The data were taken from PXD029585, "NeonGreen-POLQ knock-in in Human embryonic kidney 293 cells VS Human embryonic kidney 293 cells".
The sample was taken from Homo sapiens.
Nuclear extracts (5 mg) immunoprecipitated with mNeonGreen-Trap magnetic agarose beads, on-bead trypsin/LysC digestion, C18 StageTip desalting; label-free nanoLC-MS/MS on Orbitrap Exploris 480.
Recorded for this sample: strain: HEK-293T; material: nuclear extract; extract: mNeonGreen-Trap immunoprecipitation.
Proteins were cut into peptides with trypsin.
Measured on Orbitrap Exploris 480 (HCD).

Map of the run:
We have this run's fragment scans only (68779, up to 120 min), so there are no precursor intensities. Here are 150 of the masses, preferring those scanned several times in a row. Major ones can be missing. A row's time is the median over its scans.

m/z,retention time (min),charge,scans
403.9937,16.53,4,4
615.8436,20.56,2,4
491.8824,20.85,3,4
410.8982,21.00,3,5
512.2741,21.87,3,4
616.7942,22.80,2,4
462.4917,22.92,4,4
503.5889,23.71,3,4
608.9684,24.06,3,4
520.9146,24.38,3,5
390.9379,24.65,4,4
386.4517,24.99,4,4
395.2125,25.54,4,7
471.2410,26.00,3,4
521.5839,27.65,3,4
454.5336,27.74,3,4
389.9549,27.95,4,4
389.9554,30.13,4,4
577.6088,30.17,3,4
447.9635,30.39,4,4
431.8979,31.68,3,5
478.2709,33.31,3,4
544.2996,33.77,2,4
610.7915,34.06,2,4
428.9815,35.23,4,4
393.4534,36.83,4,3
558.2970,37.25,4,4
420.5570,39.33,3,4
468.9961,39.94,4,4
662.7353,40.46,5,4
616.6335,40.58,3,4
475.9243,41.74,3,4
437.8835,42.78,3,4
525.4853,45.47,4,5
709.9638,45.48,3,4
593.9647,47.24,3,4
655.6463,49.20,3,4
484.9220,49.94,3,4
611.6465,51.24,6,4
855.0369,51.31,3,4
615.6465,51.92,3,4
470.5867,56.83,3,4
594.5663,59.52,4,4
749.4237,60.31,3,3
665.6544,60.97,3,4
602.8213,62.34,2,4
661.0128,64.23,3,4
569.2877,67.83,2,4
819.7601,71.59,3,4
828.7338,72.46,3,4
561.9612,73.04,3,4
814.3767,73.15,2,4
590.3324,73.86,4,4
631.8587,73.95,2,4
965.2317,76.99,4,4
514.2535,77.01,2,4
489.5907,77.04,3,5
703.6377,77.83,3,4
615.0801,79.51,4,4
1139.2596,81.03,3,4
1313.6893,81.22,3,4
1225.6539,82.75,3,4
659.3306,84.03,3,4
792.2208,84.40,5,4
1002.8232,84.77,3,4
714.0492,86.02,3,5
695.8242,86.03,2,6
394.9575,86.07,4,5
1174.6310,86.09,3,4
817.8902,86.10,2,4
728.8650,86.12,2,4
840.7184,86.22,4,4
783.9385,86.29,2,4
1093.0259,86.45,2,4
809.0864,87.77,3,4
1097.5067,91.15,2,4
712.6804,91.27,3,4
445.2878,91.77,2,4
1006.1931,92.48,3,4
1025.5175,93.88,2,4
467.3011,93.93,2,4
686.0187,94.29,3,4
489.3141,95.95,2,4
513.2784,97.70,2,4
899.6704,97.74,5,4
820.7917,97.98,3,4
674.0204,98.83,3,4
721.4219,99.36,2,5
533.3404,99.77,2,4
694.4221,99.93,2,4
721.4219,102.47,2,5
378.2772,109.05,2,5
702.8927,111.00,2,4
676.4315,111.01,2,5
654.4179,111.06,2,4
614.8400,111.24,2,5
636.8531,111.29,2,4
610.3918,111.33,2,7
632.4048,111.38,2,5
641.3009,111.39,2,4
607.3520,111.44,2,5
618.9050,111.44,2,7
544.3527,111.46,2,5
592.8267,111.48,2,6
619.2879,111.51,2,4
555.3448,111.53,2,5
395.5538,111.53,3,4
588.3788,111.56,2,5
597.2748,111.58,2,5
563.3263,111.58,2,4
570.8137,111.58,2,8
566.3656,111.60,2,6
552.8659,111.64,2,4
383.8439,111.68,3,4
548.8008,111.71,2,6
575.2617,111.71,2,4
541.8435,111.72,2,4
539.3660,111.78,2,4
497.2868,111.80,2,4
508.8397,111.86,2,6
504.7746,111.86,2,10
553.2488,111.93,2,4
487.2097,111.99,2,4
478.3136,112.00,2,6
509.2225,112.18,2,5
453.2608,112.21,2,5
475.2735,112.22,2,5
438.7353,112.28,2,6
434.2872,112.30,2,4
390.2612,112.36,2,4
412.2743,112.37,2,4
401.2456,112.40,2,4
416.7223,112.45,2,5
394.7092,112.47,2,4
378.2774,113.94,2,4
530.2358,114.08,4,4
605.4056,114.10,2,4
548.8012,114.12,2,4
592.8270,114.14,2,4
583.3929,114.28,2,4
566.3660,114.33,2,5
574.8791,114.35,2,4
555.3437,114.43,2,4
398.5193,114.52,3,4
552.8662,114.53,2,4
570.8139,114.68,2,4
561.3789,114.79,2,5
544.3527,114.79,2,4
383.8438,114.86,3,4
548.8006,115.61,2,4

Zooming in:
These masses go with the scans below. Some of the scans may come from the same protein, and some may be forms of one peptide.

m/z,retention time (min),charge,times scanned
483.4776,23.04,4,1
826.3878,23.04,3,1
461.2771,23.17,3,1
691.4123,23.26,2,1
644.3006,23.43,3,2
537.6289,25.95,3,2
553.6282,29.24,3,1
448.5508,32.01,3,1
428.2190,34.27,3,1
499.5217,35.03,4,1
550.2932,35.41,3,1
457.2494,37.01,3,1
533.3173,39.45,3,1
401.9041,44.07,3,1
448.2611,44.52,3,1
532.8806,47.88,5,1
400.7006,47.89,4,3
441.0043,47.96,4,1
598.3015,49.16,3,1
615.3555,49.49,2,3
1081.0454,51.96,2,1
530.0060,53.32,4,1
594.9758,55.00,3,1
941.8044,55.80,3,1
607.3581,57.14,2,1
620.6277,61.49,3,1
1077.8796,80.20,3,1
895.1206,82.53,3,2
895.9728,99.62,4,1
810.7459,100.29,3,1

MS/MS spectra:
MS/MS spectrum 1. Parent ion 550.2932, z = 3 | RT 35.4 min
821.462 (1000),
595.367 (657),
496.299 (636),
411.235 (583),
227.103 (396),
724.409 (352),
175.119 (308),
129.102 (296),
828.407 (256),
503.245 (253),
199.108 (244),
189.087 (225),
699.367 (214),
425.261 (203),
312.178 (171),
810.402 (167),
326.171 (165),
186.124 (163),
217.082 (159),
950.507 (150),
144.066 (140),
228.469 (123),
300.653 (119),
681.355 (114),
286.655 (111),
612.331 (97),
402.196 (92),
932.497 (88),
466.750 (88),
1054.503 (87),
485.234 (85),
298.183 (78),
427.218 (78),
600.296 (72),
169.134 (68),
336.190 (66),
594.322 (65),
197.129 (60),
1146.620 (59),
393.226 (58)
Top hit: DTGKTPVEPEVAIHR (confidence 0.99)
Ion assignments: 175.119 is y1; 312.178 is y2; 425.261 is y3; 496.299 is y4; 595.367 is y5; 298.183 is y5++; 724.409 is y6; 821.462 is y7; 411.235 is y7++; 950.507 is y8; 1146.620 is y10; 217.082 is b2; 402.196 is b4; 503.245 is b5; 600.296 is b6; 300.653 is b6++; 699.367 is b7; 828.407 is b8; 1054.503 is b10; 932.497 is y8-H2O; 466.750 is y8-H2O++; 485.234 is b5-H2O; 681.355 is b7-H2O; 810.402 is b8-H2O; 189.087 is a2; 169.134 is PV-CO internal; 186.124 is GK internal; 197.129 is PV internal; 199.108 is TP internal; 227.103 is EP internal; 326.171 is PVE internal; 427.218 is TPVE internal

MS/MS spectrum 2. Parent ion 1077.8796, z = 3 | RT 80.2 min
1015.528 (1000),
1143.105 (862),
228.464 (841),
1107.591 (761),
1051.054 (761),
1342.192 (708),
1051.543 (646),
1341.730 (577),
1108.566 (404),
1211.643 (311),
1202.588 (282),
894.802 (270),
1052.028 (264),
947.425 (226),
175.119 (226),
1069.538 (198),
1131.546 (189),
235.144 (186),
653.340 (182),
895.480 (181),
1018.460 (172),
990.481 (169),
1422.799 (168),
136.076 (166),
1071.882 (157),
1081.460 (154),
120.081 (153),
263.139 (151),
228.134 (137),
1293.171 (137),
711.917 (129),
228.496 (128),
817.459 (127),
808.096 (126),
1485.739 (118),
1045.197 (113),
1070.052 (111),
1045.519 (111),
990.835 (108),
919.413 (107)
Top hit: VYTADPYHALAPAASYGVGAVASLYR[Dimethyl]GGYSR (confidence 0.30); or another sequence or form (confidence 0.70)
Ion assignments: 175.119 is y1; 1015.528 is y20++; 1051.054 is y21++; 1107.591 is y22++; 1143.105 is y23++; 1211.643 is y24++; 1293.171 is y25++; 263.139 is b2; 947.425 is b8; 1018.460 is b9; 1131.546 is b10; 1202.588 is b11; 1485.739 is b29++; 1069.538 is y9-NH3; 235.144 is a2; 1071.882 is p-H2O+++; 228.134 is VGA internal; 653.340 is PYHALA internal; 136.076 is imm. Y

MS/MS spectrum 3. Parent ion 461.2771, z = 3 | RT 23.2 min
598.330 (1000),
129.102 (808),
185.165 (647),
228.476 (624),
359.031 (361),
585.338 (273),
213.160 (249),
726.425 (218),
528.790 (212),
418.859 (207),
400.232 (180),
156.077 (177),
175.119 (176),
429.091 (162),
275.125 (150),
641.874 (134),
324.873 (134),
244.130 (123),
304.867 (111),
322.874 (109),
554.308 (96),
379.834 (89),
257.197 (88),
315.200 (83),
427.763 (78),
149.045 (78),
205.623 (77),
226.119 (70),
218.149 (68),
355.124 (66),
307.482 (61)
Top hit: VLLSDKKPTPQR (confidence 0.99)
Ion assignments: 175.119 is y1; 400.232 is y3; 598.330 is y5; 726.425 is y6; 427.763 is y7++; 528.790 is y9++; 585.338 is y10++; 641.874 is y11++; 213.160 is b2; 185.165 is a2; 226.119 is PQ internal; 244.130 is DK internal; 257.197 is KK internal

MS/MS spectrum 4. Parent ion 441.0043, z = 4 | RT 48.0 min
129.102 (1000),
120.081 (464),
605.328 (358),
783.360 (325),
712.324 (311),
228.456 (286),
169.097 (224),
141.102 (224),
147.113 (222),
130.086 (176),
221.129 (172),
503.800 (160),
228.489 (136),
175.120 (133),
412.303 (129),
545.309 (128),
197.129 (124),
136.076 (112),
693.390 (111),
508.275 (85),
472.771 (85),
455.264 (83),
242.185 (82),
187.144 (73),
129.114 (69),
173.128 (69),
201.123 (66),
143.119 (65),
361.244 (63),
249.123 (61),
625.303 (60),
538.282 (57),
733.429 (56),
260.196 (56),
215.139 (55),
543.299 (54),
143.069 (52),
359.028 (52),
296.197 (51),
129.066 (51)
Top hit: not identified

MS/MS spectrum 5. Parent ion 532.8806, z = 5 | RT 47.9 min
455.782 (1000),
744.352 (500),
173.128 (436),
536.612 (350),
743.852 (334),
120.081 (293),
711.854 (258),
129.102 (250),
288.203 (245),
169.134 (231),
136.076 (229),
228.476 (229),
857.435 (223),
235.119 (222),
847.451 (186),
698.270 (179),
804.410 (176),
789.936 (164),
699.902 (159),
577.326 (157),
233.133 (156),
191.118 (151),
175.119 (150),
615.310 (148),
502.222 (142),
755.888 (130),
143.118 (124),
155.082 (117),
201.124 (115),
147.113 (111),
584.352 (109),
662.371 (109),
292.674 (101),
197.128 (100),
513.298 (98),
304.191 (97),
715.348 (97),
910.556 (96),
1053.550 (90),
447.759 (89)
Top hit: RESELELPVPGAGGDGADPGLSKRPR (confidence 0.90)
Ion assignments: 175.119 is y1; 910.556 is y8; 455.782 is y8++; 304.191 is y8+++; 513.298 is y9++; 577.326 is y11++; 755.888 is y16++; 804.410 is y17++; 536.612 is y17+++; 502.222 is b4; 615.310 is b5; 744.352 is b6; 857.435 is b7; 1053.550 is b9; 155.082 is PG internal; 169.134 is PV-CO internal; 173.128 is LS-CO internal; 197.128 is PV internal; 201.124 is LS internal

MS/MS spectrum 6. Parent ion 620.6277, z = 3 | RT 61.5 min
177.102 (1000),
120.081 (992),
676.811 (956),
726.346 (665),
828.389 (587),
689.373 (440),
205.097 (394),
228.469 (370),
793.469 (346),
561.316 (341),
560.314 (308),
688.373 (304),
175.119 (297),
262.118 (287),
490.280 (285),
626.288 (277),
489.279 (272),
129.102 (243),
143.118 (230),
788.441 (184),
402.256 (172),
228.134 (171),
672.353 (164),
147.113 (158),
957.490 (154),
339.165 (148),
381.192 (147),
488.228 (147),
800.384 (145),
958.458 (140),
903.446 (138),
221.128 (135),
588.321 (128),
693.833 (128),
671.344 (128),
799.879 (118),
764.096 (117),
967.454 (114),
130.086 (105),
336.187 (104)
Top hit: GFGFVTFENSADADRAR (confidence 0.99)
Ion assignments: 175.119 is y1; 402.256 is y3; 588.321 is y5; 488.228 is y9++; 626.288 is y11++; 676.811 is y12++; 726.346 is y13++; 799.879 is y14++; 828.389 is y15++; 205.097 is b2; 262.118 is b3; 177.102 is a2; 120.081 is imm. F; 800.384 is y14++ 13C

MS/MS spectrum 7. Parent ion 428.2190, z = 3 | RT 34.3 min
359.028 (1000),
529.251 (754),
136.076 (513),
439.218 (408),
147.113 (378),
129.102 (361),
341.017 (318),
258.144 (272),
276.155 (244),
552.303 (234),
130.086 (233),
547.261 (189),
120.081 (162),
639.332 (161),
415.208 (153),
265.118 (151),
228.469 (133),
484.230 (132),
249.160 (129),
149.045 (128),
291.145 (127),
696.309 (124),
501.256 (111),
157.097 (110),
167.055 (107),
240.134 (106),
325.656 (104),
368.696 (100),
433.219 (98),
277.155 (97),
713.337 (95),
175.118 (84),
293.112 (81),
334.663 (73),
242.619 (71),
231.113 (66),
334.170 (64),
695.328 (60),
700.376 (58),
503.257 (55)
Top hit: EFRNPSIYEK (confidence 0.99)
Ion assignments: 147.113 is y1; 276.155 is y2; 439.218 is y3; 552.303 is y4; 639.332 is y5; 368.696 is y6++; 433.219 is b3; 547.261 is b4; 129.102 is y1-H2O; 130.086 is y1-NH3; 258.144 is y2-H2O; 415.208 is b3-H2O; 529.251 is b4-H2O; 713.337 is b6-H2O; 249.160 is IY-CO internal; 265.118 is YE-CO internal; 277.155 is IY internal; 293.112 is YE internal; 120.081 is imm. F; 136.076 is imm. Y

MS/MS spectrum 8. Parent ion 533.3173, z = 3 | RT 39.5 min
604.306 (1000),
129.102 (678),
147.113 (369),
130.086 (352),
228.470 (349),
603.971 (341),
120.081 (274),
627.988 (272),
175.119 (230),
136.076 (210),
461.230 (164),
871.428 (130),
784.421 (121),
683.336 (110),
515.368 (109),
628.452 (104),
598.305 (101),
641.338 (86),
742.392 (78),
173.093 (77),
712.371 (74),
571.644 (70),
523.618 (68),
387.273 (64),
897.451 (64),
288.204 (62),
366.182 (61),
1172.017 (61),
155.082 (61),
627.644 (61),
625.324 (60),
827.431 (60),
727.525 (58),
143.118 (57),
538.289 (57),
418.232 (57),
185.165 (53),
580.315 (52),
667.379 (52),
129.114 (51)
Top hit: VRAQGETEVLKVIR (confidence 0.99)
Ion assignments: 175.119 is y1; 288.204 is y2; 387.273 is y3; 515.368 is y4; 628.452 is y5; 727.525 is y6; 641.338 is b6; 742.392 is b7; 871.428 is b8; 120.081 is b2-NH3++; 129.114 is imm. R

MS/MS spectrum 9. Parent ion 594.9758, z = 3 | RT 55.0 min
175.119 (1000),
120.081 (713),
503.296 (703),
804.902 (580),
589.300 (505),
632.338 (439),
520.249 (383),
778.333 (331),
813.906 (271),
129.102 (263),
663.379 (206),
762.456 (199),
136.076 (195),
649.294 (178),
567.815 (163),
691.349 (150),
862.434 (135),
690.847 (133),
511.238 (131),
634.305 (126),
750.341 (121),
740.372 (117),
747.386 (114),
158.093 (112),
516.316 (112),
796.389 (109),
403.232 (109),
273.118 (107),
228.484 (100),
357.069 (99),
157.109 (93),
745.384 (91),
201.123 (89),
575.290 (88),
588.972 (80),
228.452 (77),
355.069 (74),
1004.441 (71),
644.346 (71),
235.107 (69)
Top hit: RFTDEESRVFLLDR (confidence 0.99)
Ion assignments: 175.119 is y1; 403.232 is y3; 516.316 is y4; 663.379 is y5; 762.456 is y6; 503.296 is y8++; 567.815 is y9++; 632.338 is y10++; 740.372 is y12++; 813.906 is y13++; 520.249 is b4; 649.294 is b5; 778.333 is b6; 511.238 is b8++; 634.305 is b10++; 690.847 is b11++; 747.386 is b12++; 804.902 is b13++; 157.109 is y1-H2O; 158.093 is y1-NH3; 273.118 is y2-NH3; 1004.441 is b8-NH3; 796.389 is b13-NH3++; 750.341 is a6; 588.972 is p-H2O+++; 589.300 is p-NH3+++; 120.081 is imm. F; 691.349 is b11++ 13C

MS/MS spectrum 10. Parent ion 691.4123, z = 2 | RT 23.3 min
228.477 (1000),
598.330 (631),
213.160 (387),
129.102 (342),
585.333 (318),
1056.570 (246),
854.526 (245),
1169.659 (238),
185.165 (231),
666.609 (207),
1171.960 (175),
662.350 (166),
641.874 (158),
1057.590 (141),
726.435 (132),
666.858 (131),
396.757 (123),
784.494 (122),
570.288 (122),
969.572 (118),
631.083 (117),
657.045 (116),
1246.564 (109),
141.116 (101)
The same neutral mass as scan 3, at another charge and at about the same time. The peaks in common include scan 3's b2, y5, y6, y10++ and y11++.
Top hit: VLLSDKKPTPQR (confidence 0.99)
Ion assignments: 598.330 is y5; 726.435 is y6; 854.526 is y7; 1056.570 is y9; 1169.659 is y10; 585.333 is y10++; 641.874 is y11++; 213.160 is b2; 784.494 is b7; 185.165 is a2

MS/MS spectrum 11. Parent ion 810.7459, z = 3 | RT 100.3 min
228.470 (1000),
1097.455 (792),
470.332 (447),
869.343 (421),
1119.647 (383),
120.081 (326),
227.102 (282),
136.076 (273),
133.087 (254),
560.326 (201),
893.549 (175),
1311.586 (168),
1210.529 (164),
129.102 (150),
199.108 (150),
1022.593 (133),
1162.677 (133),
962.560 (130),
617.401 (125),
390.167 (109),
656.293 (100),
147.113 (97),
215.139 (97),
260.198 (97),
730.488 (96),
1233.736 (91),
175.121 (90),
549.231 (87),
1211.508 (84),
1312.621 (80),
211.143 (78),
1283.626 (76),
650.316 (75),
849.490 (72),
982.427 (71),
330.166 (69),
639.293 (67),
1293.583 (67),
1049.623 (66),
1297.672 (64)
Top hit: RFGYDDDLDLTPEYLFPLLK (confidence 0.99)
Ion assignments: 147.113 is y1; 260.198 is y2; 470.332 is y4; 617.401 is y5; 730.488 is y6; 893.549 is y7; 1022.593 is y8; 1119.647 is y9; 560.326 is y9++; 639.293 is b5; 869.343 is b7; 982.427 is b8; 1097.455 is b9; 549.231 is b9++; 1210.529 is b10; 1311.586 is b11; 656.293 is b11++; 129.102 is y1-H2O; 1293.583 is b11-H2O; 199.108 is TP internal; 211.143 is PL internal; 215.139 is LT internal; 227.102 is PE internal; 330.166 is DLT internal; 390.167 is PEY internal; 650.316 is PEYLF internal; 120.081 is imm. F; 136.076 is imm. Y

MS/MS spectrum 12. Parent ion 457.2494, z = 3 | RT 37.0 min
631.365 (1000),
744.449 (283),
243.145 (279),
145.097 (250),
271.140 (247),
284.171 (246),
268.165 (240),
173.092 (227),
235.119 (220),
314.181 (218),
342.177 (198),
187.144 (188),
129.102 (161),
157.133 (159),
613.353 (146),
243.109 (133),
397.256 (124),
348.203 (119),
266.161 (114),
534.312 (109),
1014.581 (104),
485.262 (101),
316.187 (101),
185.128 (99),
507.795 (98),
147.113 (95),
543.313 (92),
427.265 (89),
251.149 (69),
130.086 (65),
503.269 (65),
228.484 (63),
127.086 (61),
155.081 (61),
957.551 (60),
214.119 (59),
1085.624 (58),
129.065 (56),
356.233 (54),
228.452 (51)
Top hit: LAGPPSCIVPLM[Oxidation]R (confidence 0.35); or another sequence or form (confidence 0.65)
Ion assignments: 631.365 is y5; 316.187 is y5++; 744.449 is y6; 185.128 is b2; 157.133 is a2

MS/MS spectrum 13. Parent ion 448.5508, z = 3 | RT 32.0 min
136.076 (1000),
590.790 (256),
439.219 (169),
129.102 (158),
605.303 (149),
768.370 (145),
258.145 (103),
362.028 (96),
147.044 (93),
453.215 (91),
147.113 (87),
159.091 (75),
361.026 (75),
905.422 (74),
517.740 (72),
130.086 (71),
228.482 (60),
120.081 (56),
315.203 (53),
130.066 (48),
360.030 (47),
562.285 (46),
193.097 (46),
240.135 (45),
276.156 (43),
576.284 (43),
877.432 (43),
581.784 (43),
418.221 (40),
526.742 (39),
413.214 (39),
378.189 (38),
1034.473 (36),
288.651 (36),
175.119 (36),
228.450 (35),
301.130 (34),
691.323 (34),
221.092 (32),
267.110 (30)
Top hit: YGYRLDYHEK (confidence 0.99)
Ion assignments: 147.113 is y1; 276.156 is y2; 413.214 is y3; 576.284 is y4; 562.285 is y8++; 590.790 is y9++; 221.092 is b2; 768.370 is b6; 129.102 is y1-H2O; 130.086 is y1-NH3; 258.145 is y2-H2O; 130.066 is y2-NH3++; 581.784 is y9-H2O++; 193.097 is a2; 267.110 is HE internal; 301.130 is YH internal; 136.076 is imm. Y

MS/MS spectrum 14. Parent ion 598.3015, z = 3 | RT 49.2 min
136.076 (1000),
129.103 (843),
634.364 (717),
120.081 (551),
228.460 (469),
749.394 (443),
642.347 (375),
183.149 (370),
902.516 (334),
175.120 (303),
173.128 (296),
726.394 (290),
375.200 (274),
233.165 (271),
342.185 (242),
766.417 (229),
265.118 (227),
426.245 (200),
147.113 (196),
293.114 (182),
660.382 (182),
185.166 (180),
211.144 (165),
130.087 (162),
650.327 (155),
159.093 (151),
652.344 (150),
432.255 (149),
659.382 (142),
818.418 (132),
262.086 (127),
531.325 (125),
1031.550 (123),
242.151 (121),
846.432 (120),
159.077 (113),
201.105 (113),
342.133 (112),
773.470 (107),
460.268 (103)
Top hit: NM[Oxidation]SPDEIKIPPEPPGR (confidence 0.90)
Ion assignments: 175.120 is y1; 426.245 is y4; 652.344 is y6; 749.394 is y7; 375.200 is y7++; 766.417 is y14++; 262.086 is b2

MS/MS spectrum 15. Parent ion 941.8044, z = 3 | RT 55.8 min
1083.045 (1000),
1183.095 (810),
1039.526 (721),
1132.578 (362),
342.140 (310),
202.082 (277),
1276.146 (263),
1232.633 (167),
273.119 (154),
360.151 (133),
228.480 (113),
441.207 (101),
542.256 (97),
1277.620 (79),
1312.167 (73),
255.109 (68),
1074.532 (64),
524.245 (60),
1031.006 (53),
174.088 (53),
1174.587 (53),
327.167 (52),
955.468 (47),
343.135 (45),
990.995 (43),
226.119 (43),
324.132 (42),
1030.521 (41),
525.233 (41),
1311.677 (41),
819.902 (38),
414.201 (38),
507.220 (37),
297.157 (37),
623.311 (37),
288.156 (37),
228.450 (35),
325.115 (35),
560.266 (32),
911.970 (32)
Top hit: NSASVTVSPASAIQTSAGATANRFQSGSR (confidence 0.90)
Ion assignments: 819.902 is y16++; 911.970 is y18++; 955.468 is y19++; 990.995 is y20++; 1039.526 is y21++; 1083.045 is y22++; 1132.578 is y23++; 1183.095 is y24++; 1232.633 is y25++; 1276.146 is y26++; 1311.677 is y27++; 202.082 is b2; 273.119 is b3; 360.151 is b4; 560.266 is b6; 1030.521 is y21-H2O++; 1031.006 is y21-NH3++; 1074.532 is y22-NH3++; 1174.587 is y24-NH3++; 255.109 is b3-H2O; 342.140 is b4-H2O; 441.207 is b5-H2O; 542.256 is b6-H2O; 174.088 is a2; 288.156 is SVT internal; 327.167 is PASA internal

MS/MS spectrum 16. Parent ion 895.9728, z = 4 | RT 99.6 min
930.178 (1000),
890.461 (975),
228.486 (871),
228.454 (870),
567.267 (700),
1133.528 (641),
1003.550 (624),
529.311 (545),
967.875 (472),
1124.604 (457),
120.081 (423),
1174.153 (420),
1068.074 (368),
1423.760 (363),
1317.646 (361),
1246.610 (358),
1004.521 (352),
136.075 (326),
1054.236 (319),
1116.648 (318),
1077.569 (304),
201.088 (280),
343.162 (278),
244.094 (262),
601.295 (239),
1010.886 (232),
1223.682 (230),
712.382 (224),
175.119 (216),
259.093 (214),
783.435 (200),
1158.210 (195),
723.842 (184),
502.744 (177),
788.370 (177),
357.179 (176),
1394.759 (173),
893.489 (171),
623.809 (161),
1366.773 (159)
Top hit: LSPVVGAVYGPELYAASSFQADVSLGNDAAVPLSGR via the M+3 peak (confidence 0.25); or another sequence or form (confidence 0.75)
Ion assignments: 175.119 is y1; 529.311 is y5; 120.081 is imm. F; 136.075 is imm. Y

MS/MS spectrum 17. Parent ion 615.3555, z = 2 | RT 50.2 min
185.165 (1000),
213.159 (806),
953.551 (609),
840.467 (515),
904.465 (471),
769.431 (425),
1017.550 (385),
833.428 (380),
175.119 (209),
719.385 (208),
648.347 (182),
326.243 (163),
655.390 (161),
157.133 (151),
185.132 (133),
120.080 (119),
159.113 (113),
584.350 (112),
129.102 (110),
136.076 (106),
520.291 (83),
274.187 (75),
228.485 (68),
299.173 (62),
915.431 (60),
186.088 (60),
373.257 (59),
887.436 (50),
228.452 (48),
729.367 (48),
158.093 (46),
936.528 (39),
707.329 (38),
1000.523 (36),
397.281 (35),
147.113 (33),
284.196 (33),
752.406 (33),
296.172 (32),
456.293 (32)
Top hit: LVLGQM[Oxidation]VQAVR (confidence 0.99)
Ion assignments: 175.119 is y1; 274.187 is y2; 719.385 is y6; 904.465 is y8; 1017.550 is y9; 213.159 is b2; 326.243 is b3; 158.093 is y1-NH3; 655.390 is y6-CH4SO; 840.467 is y8-CH4SO; 887.436 is y8-NH3; 953.551 is y9-CH4SO; 1000.523 is y9-NH3; 185.165 is a2; 186.088 is GQ internal; 299.173 is LGQ internal

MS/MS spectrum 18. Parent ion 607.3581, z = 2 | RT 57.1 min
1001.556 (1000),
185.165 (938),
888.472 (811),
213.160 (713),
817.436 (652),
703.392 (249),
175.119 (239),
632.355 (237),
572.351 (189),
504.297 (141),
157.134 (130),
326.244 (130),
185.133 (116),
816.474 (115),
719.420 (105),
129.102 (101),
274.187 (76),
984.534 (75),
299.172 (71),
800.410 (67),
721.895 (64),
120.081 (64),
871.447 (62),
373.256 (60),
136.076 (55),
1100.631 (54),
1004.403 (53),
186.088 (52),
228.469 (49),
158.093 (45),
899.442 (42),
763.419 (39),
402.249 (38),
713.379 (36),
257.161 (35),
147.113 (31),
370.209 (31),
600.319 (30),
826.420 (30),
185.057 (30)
Compared with scan 17, the neutral mass is about 15.99 Da lighter. The peaks in common include scan 17's b2, b3, y1 and y2. Moved by the same mass: that scan's y6 to 703.392, y8 to 888.472, y9 to 1001.556.
Top hit: LVLGQMVQAVR (confidence 0.99)
Ion assignments: 175.119 is y1; 274.187 is y2; 572.351 is y5; 703.392 is y6; 888.472 is y8; 1001.556 is y9; 1100.631 is y10; 213.160 is b2; 326.244 is b3; 158.093 is y1-NH3; 257.161 is y2-NH3; 871.447 is y8-NH3; 984.534 is y9-NH3; 185.165 is a2; 186.088 is GQ internal; 299.172 is LGQ internal

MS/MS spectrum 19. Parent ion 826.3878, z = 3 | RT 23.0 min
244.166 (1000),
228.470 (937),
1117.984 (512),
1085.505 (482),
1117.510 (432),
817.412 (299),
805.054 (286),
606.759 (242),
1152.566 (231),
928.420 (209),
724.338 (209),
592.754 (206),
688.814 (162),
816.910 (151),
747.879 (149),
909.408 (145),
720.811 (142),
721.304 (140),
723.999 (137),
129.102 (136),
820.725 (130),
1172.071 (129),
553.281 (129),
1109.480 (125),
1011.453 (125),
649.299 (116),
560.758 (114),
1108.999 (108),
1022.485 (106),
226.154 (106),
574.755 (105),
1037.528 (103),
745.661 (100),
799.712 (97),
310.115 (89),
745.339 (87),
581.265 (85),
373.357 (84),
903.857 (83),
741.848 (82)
Top hit: VANDRDQEM[Oxidation]HIDLENKHGDPK (confidence 0.90)
Ion assignments: 244.166 is y2; 553.281 is y5; 1037.528 is y9; 1152.566 is y10; 928.420 is b8; 606.759 is b10++; 720.811 is b12++; 1117.510 is b19++; 129.102 is y1-H2O; 226.154 is y2-H2O; 1011.453 is b9-CH4SO; 1022.485 is b17-H2O++; 1108.999 is b19-NH3++; 805.054 is p-CH4SO+++; 820.725 is p-NH3+++; 310.115 is HGD internal

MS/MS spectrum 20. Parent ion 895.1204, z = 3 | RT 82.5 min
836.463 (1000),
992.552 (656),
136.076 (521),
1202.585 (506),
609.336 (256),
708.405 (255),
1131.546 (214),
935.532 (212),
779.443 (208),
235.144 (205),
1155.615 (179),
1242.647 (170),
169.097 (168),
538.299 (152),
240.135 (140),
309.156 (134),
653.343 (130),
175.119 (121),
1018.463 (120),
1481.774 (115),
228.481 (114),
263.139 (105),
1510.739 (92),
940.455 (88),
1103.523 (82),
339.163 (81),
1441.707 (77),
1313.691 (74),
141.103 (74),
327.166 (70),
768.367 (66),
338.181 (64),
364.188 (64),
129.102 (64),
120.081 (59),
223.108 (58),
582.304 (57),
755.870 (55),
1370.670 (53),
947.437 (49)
Top hit: VYTADPYHALAPAASYGVGAVASLYR (confidence 0.99)
Ion assignments: 175.119 is y1; 338.181 is y2; 538.299 is y4; 609.336 is y5; 708.405 is y6; 779.443 is y7; 836.463 is y8; 935.532 is y9; 992.552 is y10; 1155.615 is y11; 1242.647 is y12; 1313.691 is y13; 1481.774 is y15; 263.139 is b2; 364.188 is b3; 1018.463 is b9; 1131.546 is b10; 1202.585 is b11; 1370.670 is b13; 1441.707 is b14; 1510.739 is b15-H2O; 755.870 is b15-H2O++; 235.144 is a2; 141.103 is AP-CO internal; 169.097 is AP internal; 240.135 is APA internal; 327.166 is PAAS internal; 582.304 is PYHAL internal; 653.343 is PYHALA internal; 136.076 is imm. Y

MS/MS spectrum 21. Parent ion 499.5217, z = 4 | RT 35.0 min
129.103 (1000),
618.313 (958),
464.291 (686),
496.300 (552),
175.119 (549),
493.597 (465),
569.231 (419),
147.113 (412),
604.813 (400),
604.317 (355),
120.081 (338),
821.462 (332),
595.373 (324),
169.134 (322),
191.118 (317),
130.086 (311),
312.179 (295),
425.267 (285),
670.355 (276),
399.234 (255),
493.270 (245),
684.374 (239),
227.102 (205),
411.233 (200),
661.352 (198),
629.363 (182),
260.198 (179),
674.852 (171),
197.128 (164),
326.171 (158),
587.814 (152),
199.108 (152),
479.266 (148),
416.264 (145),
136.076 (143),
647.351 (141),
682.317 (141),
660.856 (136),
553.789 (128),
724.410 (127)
Against scan 1, this peptide measures about 346.20 Da heavier. Shared peaks include scan 1's y1, y2, y3, y4, y5, y6, y7 and y7++.
Top hit: AFKDTGKTPVEPEVAIHR (confidence 0.90)
Ion assignments: 175.119 is y1; 312.179 is y2; 425.267 is y3; 496.300 is y4; 595.373 is y5; 724.410 is y6; 821.462 is y7; 411.233 is y7++; 587.814 is b11++; 479.266 is y4-NH3; 191.118 is a2; 326.171 is PVE internal; 647.351 is PEVAIH internal; 120.081 is imm. F

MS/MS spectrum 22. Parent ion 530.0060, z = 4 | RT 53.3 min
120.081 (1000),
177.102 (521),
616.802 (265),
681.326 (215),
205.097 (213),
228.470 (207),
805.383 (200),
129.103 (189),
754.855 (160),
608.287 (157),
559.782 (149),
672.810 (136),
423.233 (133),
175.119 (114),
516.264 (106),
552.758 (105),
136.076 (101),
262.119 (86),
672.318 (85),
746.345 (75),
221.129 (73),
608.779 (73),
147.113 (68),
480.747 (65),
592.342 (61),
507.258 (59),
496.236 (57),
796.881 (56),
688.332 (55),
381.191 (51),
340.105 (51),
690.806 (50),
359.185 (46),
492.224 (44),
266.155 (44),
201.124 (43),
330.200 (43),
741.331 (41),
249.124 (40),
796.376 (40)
Compared with scan 6, the neutral mass is about 257.13 Da heavier. Shared peaks include scan 6's b2 and b3. Shifted by that mass, divided by the ion's charge: scan 6's y9++ to 616.802 (y11++ here), y11++ to 754.855 (y13++ here), y12++ to 805.383 (y14++ here).
Top hit: GFGFVTFENSADADRAREK (confidence 0.99)
Ion assignments: 147.113 is y1; 330.200 is y5++; 423.233 is y7++; 480.747 is y8++; 516.264 is y9++; 559.782 is y10++; 616.802 is y11++; 681.326 is y12++; 754.855 is y13++; 805.383 is y14++; 205.097 is b2; 262.119 is b3; 129.103 is y1-H2O; 507.258 is y9-H2O++; 608.287 is y11-NH3++; 672.318 is y12-H2O++; 672.810 is y12-NH3++; 746.345 is y13-NH3++; 796.376 is y14-H2O++; 177.102 is a2; 201.124 is VT internal; 221.129 is TF-CO internal; 249.124 is TF internal; 120.081 is imm. F; 796.881 is y14-H2O++ 13C

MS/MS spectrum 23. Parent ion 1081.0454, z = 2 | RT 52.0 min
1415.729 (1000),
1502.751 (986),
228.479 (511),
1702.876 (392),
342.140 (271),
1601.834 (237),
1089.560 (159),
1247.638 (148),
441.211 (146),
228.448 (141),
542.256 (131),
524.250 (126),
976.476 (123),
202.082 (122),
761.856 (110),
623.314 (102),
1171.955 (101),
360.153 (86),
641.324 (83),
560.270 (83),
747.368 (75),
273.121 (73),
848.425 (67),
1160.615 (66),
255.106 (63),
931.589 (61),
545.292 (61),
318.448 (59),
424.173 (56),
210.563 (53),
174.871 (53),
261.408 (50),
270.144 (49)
Compared with scan 15, the neutral mass is about 662.32 Da lighter. The peaks in common include that scan's b2, b3, b4 and b6.
Top hit: NSASVTVSPASAIQTSAGATANR (confidence 0.99)
Ion assignments: 747.368 is y8; 848.425 is y9; 976.476 is y10; 1089.560 is y11; 545.292 is y11++; 1160.615 is y12; 1247.638 is y13; 1415.729 is y15; 1502.751 is y16; 1601.834 is y17; 1702.876 is y18; 202.082 is b2; 273.121 is b3; 360.153 is b4; 560.270 is b6; 255.106 is b3-H2O; 342.140 is b4-H2O; 441.211 is b5-H2O; 542.256 is b6-H2O; 641.324 is b7-H2O

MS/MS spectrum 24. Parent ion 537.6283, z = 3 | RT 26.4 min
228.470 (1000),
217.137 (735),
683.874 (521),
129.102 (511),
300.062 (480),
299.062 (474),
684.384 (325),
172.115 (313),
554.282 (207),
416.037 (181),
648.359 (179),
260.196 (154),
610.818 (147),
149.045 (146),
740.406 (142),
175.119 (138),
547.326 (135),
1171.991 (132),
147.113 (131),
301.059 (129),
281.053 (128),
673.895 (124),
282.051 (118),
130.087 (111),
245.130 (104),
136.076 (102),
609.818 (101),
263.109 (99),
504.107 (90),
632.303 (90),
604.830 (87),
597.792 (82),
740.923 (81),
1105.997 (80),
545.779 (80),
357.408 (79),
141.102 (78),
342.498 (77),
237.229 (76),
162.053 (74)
Top hit: MIASDSHRPEVKLK (confidence 0.99)
Ion assignments: 147.113 is y1; 260.196 is y2; 547.326 is y9++; 604.830 is y10++; 648.359 is y11++; 683.874 is y12++; 740.406 is y13++; 245.130 is b2; 129.102 is y1-H2O; 130.087 is y1-NH3; 217.137 is a2

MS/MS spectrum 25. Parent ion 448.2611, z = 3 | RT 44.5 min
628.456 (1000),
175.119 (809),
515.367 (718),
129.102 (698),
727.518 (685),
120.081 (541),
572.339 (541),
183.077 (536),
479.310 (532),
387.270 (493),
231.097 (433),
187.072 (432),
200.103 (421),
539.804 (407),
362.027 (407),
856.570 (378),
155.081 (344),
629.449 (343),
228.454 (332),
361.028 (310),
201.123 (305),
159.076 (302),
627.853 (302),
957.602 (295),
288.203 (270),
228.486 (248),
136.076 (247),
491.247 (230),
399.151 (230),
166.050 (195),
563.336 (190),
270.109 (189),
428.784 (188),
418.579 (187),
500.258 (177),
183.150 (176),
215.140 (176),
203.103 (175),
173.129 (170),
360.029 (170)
Against scan 8, this peptide measures about 255.17 Da lighter. The peaks in common include scan 8's y1, y2, y3, y4, y5 and y6.
Top hit: AQGETEVLKVIR (confidence 0.99)
Ion assignments: 175.119 is y1; 288.203 is y2; 387.270 is y3; 515.367 is y4; 628.456 is y5; 727.518 is y6; 856.570 is y7; 428.784 is y7++; 957.602 is y8; 479.310 is y8++; 572.339 is y10++; 200.103 is b2; 563.336 is y10-H2O++; 627.853 is y11-NH3++; 183.077 is b2-NH3; 159.076 is GE-CO internal; 187.072 is GE internal; 203.103 is ET-CO internal; 231.097 is ET internal

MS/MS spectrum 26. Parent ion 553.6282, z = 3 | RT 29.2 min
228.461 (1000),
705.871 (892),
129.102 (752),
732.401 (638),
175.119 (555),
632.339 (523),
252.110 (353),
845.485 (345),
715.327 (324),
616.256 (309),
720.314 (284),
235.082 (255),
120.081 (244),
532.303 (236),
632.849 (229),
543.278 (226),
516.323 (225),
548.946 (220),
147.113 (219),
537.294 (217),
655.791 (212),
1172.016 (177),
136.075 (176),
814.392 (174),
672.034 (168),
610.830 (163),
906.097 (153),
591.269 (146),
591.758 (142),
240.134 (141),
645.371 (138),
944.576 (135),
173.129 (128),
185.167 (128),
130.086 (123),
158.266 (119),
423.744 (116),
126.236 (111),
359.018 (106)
Top hit: KDNEEVVLSENKVR (confidence 0.99)
Ion assignments: 175.119 is y1; 516.323 is y4; 645.371 is y5; 732.401 is y6; 845.485 is y7; 616.256 is b5; 715.327 is b6; 814.392 is b7

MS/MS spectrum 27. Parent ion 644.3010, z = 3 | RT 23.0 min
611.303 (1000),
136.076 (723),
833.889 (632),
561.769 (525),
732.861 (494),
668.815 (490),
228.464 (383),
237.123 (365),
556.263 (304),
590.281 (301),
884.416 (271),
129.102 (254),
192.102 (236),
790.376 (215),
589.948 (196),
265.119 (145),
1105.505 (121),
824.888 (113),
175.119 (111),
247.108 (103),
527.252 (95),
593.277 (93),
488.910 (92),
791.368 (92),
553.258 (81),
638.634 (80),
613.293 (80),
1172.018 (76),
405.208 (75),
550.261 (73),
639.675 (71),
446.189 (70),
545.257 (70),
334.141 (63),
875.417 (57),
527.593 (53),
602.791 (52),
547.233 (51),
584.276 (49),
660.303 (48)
Top hit: YTSDKDVPSERNNYSR (confidence 0.99)
Ion assignments: 175.119 is y1; 405.208 is y6++; 561.769 is y9++; 611.303 is y10++; 668.815 is y11++; 732.861 is y12++; 790.376 is y13++; 527.252 is y13+++; 833.889 is y14++; 556.263 is y14+++; 884.416 is y15++; 589.948 is y15+++; 265.119 is b2; 1105.505 is y9-NH3; 553.258 is y9-NH3++; 602.791 is y10-NH3++; 660.303 is y11-NH3++; 824.888 is y14-H2O++; 875.417 is y15-H2O++; 247.108 is b2-H2O; 334.141 is b3-H2O; 237.123 is a2; 446.189 is SDKD internal; 584.276 is PSERN internal; 136.076 is imm. Y; 590.281 is y15+++ 13C

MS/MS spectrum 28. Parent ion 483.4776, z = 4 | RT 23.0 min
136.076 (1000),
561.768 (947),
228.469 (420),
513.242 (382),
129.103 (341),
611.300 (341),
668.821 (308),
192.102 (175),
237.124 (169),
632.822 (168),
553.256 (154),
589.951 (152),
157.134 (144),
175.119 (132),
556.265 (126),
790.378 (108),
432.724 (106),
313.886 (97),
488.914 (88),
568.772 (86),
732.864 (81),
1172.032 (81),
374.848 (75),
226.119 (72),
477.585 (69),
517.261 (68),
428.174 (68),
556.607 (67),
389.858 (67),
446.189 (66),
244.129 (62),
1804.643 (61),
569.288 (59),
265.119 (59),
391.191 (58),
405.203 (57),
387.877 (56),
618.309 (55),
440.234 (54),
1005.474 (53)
Same neutral mass as scan 27, in a different charge state and at about the same time. The peaks in common include scan 27's y6++, y9++, y10++, y11++, y12++, y13++, y14+++ and y15+++.
Top hit: YTSDKDVPSERNNYSR (confidence 0.99)
Ion assignments: 175.119 is y1; 405.203 is y6++; 513.242 is y8++; 561.768 is y9++; 374.848 is y9+++; 611.300 is y10++; 668.821 is y11++; 732.864 is y12++; 488.914 is y12+++; 790.378 is y13++; 556.265 is y14+++; 589.951 is y15+++; 265.119 is b2; 553.256 is y9-NH3++; 237.124 is a2; 244.129 is DK internal; 446.189 is SDKD internal; 136.076 is imm. Y

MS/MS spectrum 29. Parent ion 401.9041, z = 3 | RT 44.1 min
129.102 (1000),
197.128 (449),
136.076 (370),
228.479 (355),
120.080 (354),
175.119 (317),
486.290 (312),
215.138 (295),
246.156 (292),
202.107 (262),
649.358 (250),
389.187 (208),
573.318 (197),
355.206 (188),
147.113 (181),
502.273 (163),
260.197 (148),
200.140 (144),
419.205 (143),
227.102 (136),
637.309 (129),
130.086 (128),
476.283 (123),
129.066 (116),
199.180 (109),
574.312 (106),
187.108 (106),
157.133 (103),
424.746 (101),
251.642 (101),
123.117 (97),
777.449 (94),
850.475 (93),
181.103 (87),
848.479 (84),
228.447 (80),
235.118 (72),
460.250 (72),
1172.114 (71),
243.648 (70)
Top hit: EILAKYPEIK (confidence 0.98)
Ion assignments: 147.113 is y1; 260.197 is y2; 486.290 is y4; 243.648 is y4++; 649.358 is y5; 777.449 is y6; 848.479 is y7; 424.746 is y7++; 129.102 is y1-H2O; 130.086 is y1-NH3; 215.138 is a2; 476.283 is LAKY internal; 136.076 is imm. Y

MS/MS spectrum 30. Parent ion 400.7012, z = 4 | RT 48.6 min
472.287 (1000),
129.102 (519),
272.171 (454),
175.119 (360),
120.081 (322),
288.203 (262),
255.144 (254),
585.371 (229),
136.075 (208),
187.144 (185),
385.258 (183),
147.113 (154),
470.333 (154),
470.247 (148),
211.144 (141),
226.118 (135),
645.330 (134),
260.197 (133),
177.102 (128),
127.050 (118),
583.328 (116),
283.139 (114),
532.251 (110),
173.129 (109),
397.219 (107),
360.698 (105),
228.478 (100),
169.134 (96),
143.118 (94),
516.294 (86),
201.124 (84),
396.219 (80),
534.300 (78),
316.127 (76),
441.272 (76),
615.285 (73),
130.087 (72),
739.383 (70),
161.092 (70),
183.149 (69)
Top hit: GPAFCGLYDTSSLLR (confidence 0.90)
Ion assignments: 175.119 is y1; 288.203 is y2; 396.219 is y7++; 226.118 is b3; 120.081 is imm. F; 136.075 is imm. Y

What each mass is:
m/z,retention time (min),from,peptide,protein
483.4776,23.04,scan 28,YTSDKDVPSERNNYSR,CWC22
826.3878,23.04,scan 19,VANDRDQEM[Oxidation]HIDLENKHGDPK,CWC22
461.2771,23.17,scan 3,VLLSDKKPTPQR,KCTD18
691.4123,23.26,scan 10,VLLSDKKPTPQR,KCTD18
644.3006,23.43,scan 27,YTSDKDVPSERNNYSR,CWC22
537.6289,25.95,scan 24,MIASDSHRPEVKLK,BCLAF1
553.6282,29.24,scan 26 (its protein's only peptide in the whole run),KDNEEVVLSENKVR,CENPQ (rests on one peptide)
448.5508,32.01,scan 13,YGYRLDYHEK,NSA2
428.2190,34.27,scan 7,EFRNPSIYEK,SAP30BP
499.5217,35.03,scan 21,AFKDTGKTPVEPEVAIHR,RPS20
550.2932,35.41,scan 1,DTGKTPVEPEVAIHR,RPS20
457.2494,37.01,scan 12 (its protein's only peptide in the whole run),LAGPPSCIVPLM[Oxidation]R (only a guess),"PAK5, if the peptide is right (rests on one peptide)"
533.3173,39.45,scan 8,VRAQGETEVLKVIR,NSA2
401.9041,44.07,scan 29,EILAKYPEIK,DEGS1
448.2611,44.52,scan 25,AQGETEVLKVIR,NSA2
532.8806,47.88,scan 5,RESELELPVPGAGGDGADPGLSKRPR,RBFOX2
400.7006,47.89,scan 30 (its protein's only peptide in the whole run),GPAFCGLYDTSSLLR,EML2 (rests on one peptide)
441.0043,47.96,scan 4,unlabelled,-
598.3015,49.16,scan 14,NM[Oxidation]SPDEIKIPPEPPGR,SAP30BP
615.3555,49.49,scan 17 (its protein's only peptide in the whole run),LVLGQM[Oxidation]VQAVR,Putative uncharacterized protein LOC100129027 (Q6AWC8) (rests on one peptide)
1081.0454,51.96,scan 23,NSASVTVSPASAIQTSAGATANR,KCTD18
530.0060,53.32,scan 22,GFGFVTFENSADADRAREK,RBFOX2 (or a close relative)
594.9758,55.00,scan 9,RFTDEESRVFLLDR,BCLAF1
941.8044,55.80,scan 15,NSASVTVSPASAIQTSAGATANRFQSGSR,KCTD18
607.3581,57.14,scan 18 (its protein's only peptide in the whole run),LVLGQMVQAVR,Putative uncharacterized protein LOC100129027 (Q6AWC8) (rests on one peptide)
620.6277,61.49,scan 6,GFGFVTFENSADADRAR,RBFOX2 (or a close relative)
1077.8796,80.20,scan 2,VYTADPYHALAPAASYGVGAVASLYR[Dimethyl]GGYSR (only a guess),"RBFOX2 (or a close relative), if the peptide is right"
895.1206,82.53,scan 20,VYTADPYHALAPAASYGVGAVASLYR,RBFOX2 (or a close relative)
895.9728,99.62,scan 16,LSPVVGAVYGPELYAASSFQADVSLGNDAAVPLSGR via the M+3 peak (only a guess),"RBFOX2 (or a close relative), if the peptide is right"
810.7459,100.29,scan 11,RFGYDDDLDLTPEYLFPLLK,RHOT1

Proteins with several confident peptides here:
- Scans 1 and 21: 2 peptides of Small ribosomal subunit protein uS10 (RPS20, P60866). These scans cover residues 2-19 of its 119 residues.
- Scans 3, 10, 15 and 23: 3 peptides of BTB/POZ domain-containing protein KCTD18 (KCTD18, Q6PI47). These scans cover residues 291-319 and 364-375 of its 426 residues.
- Scans 5, 6, 20 and 22: 4 peptides of Isoform 6 of RNA binding protein fox-1 homolog 2 (RBFOX2, O43251-6). These scans cover residues 24-49, 221-239 and 416-441 of its 450 residues. 3 of the peptides could also come from a close relative. Scans 2 and 16 may belong here too.
- Scans 7 and 14: 2 peptides of SAP30-binding protein (SAP30BP, Q9UHR5). These scans cover residues 111-126 and 158-167 of its 308 residues.
- Scans 8, 13 and 25: 3 peptides of Ribosome biogenesis protein NSA2 homolog (NSA2, O95478). These scans cover residues 14-23 and 124-137 of its 260 residues.
- Scans 9 and 24: 2 peptides of Bcl-2-associated transcription factor 1 (BCLAF1, Q9NYF8). These scans cover residues 339-352 and 537-550 of its 920 residues.
- Scans 19, 27 and 28: 2 peptides of Pre-mRNA-splicing factor CWC22 homolog (CWC22, Q9HCG8). These scans cover residues 784-820 of its 908 residues.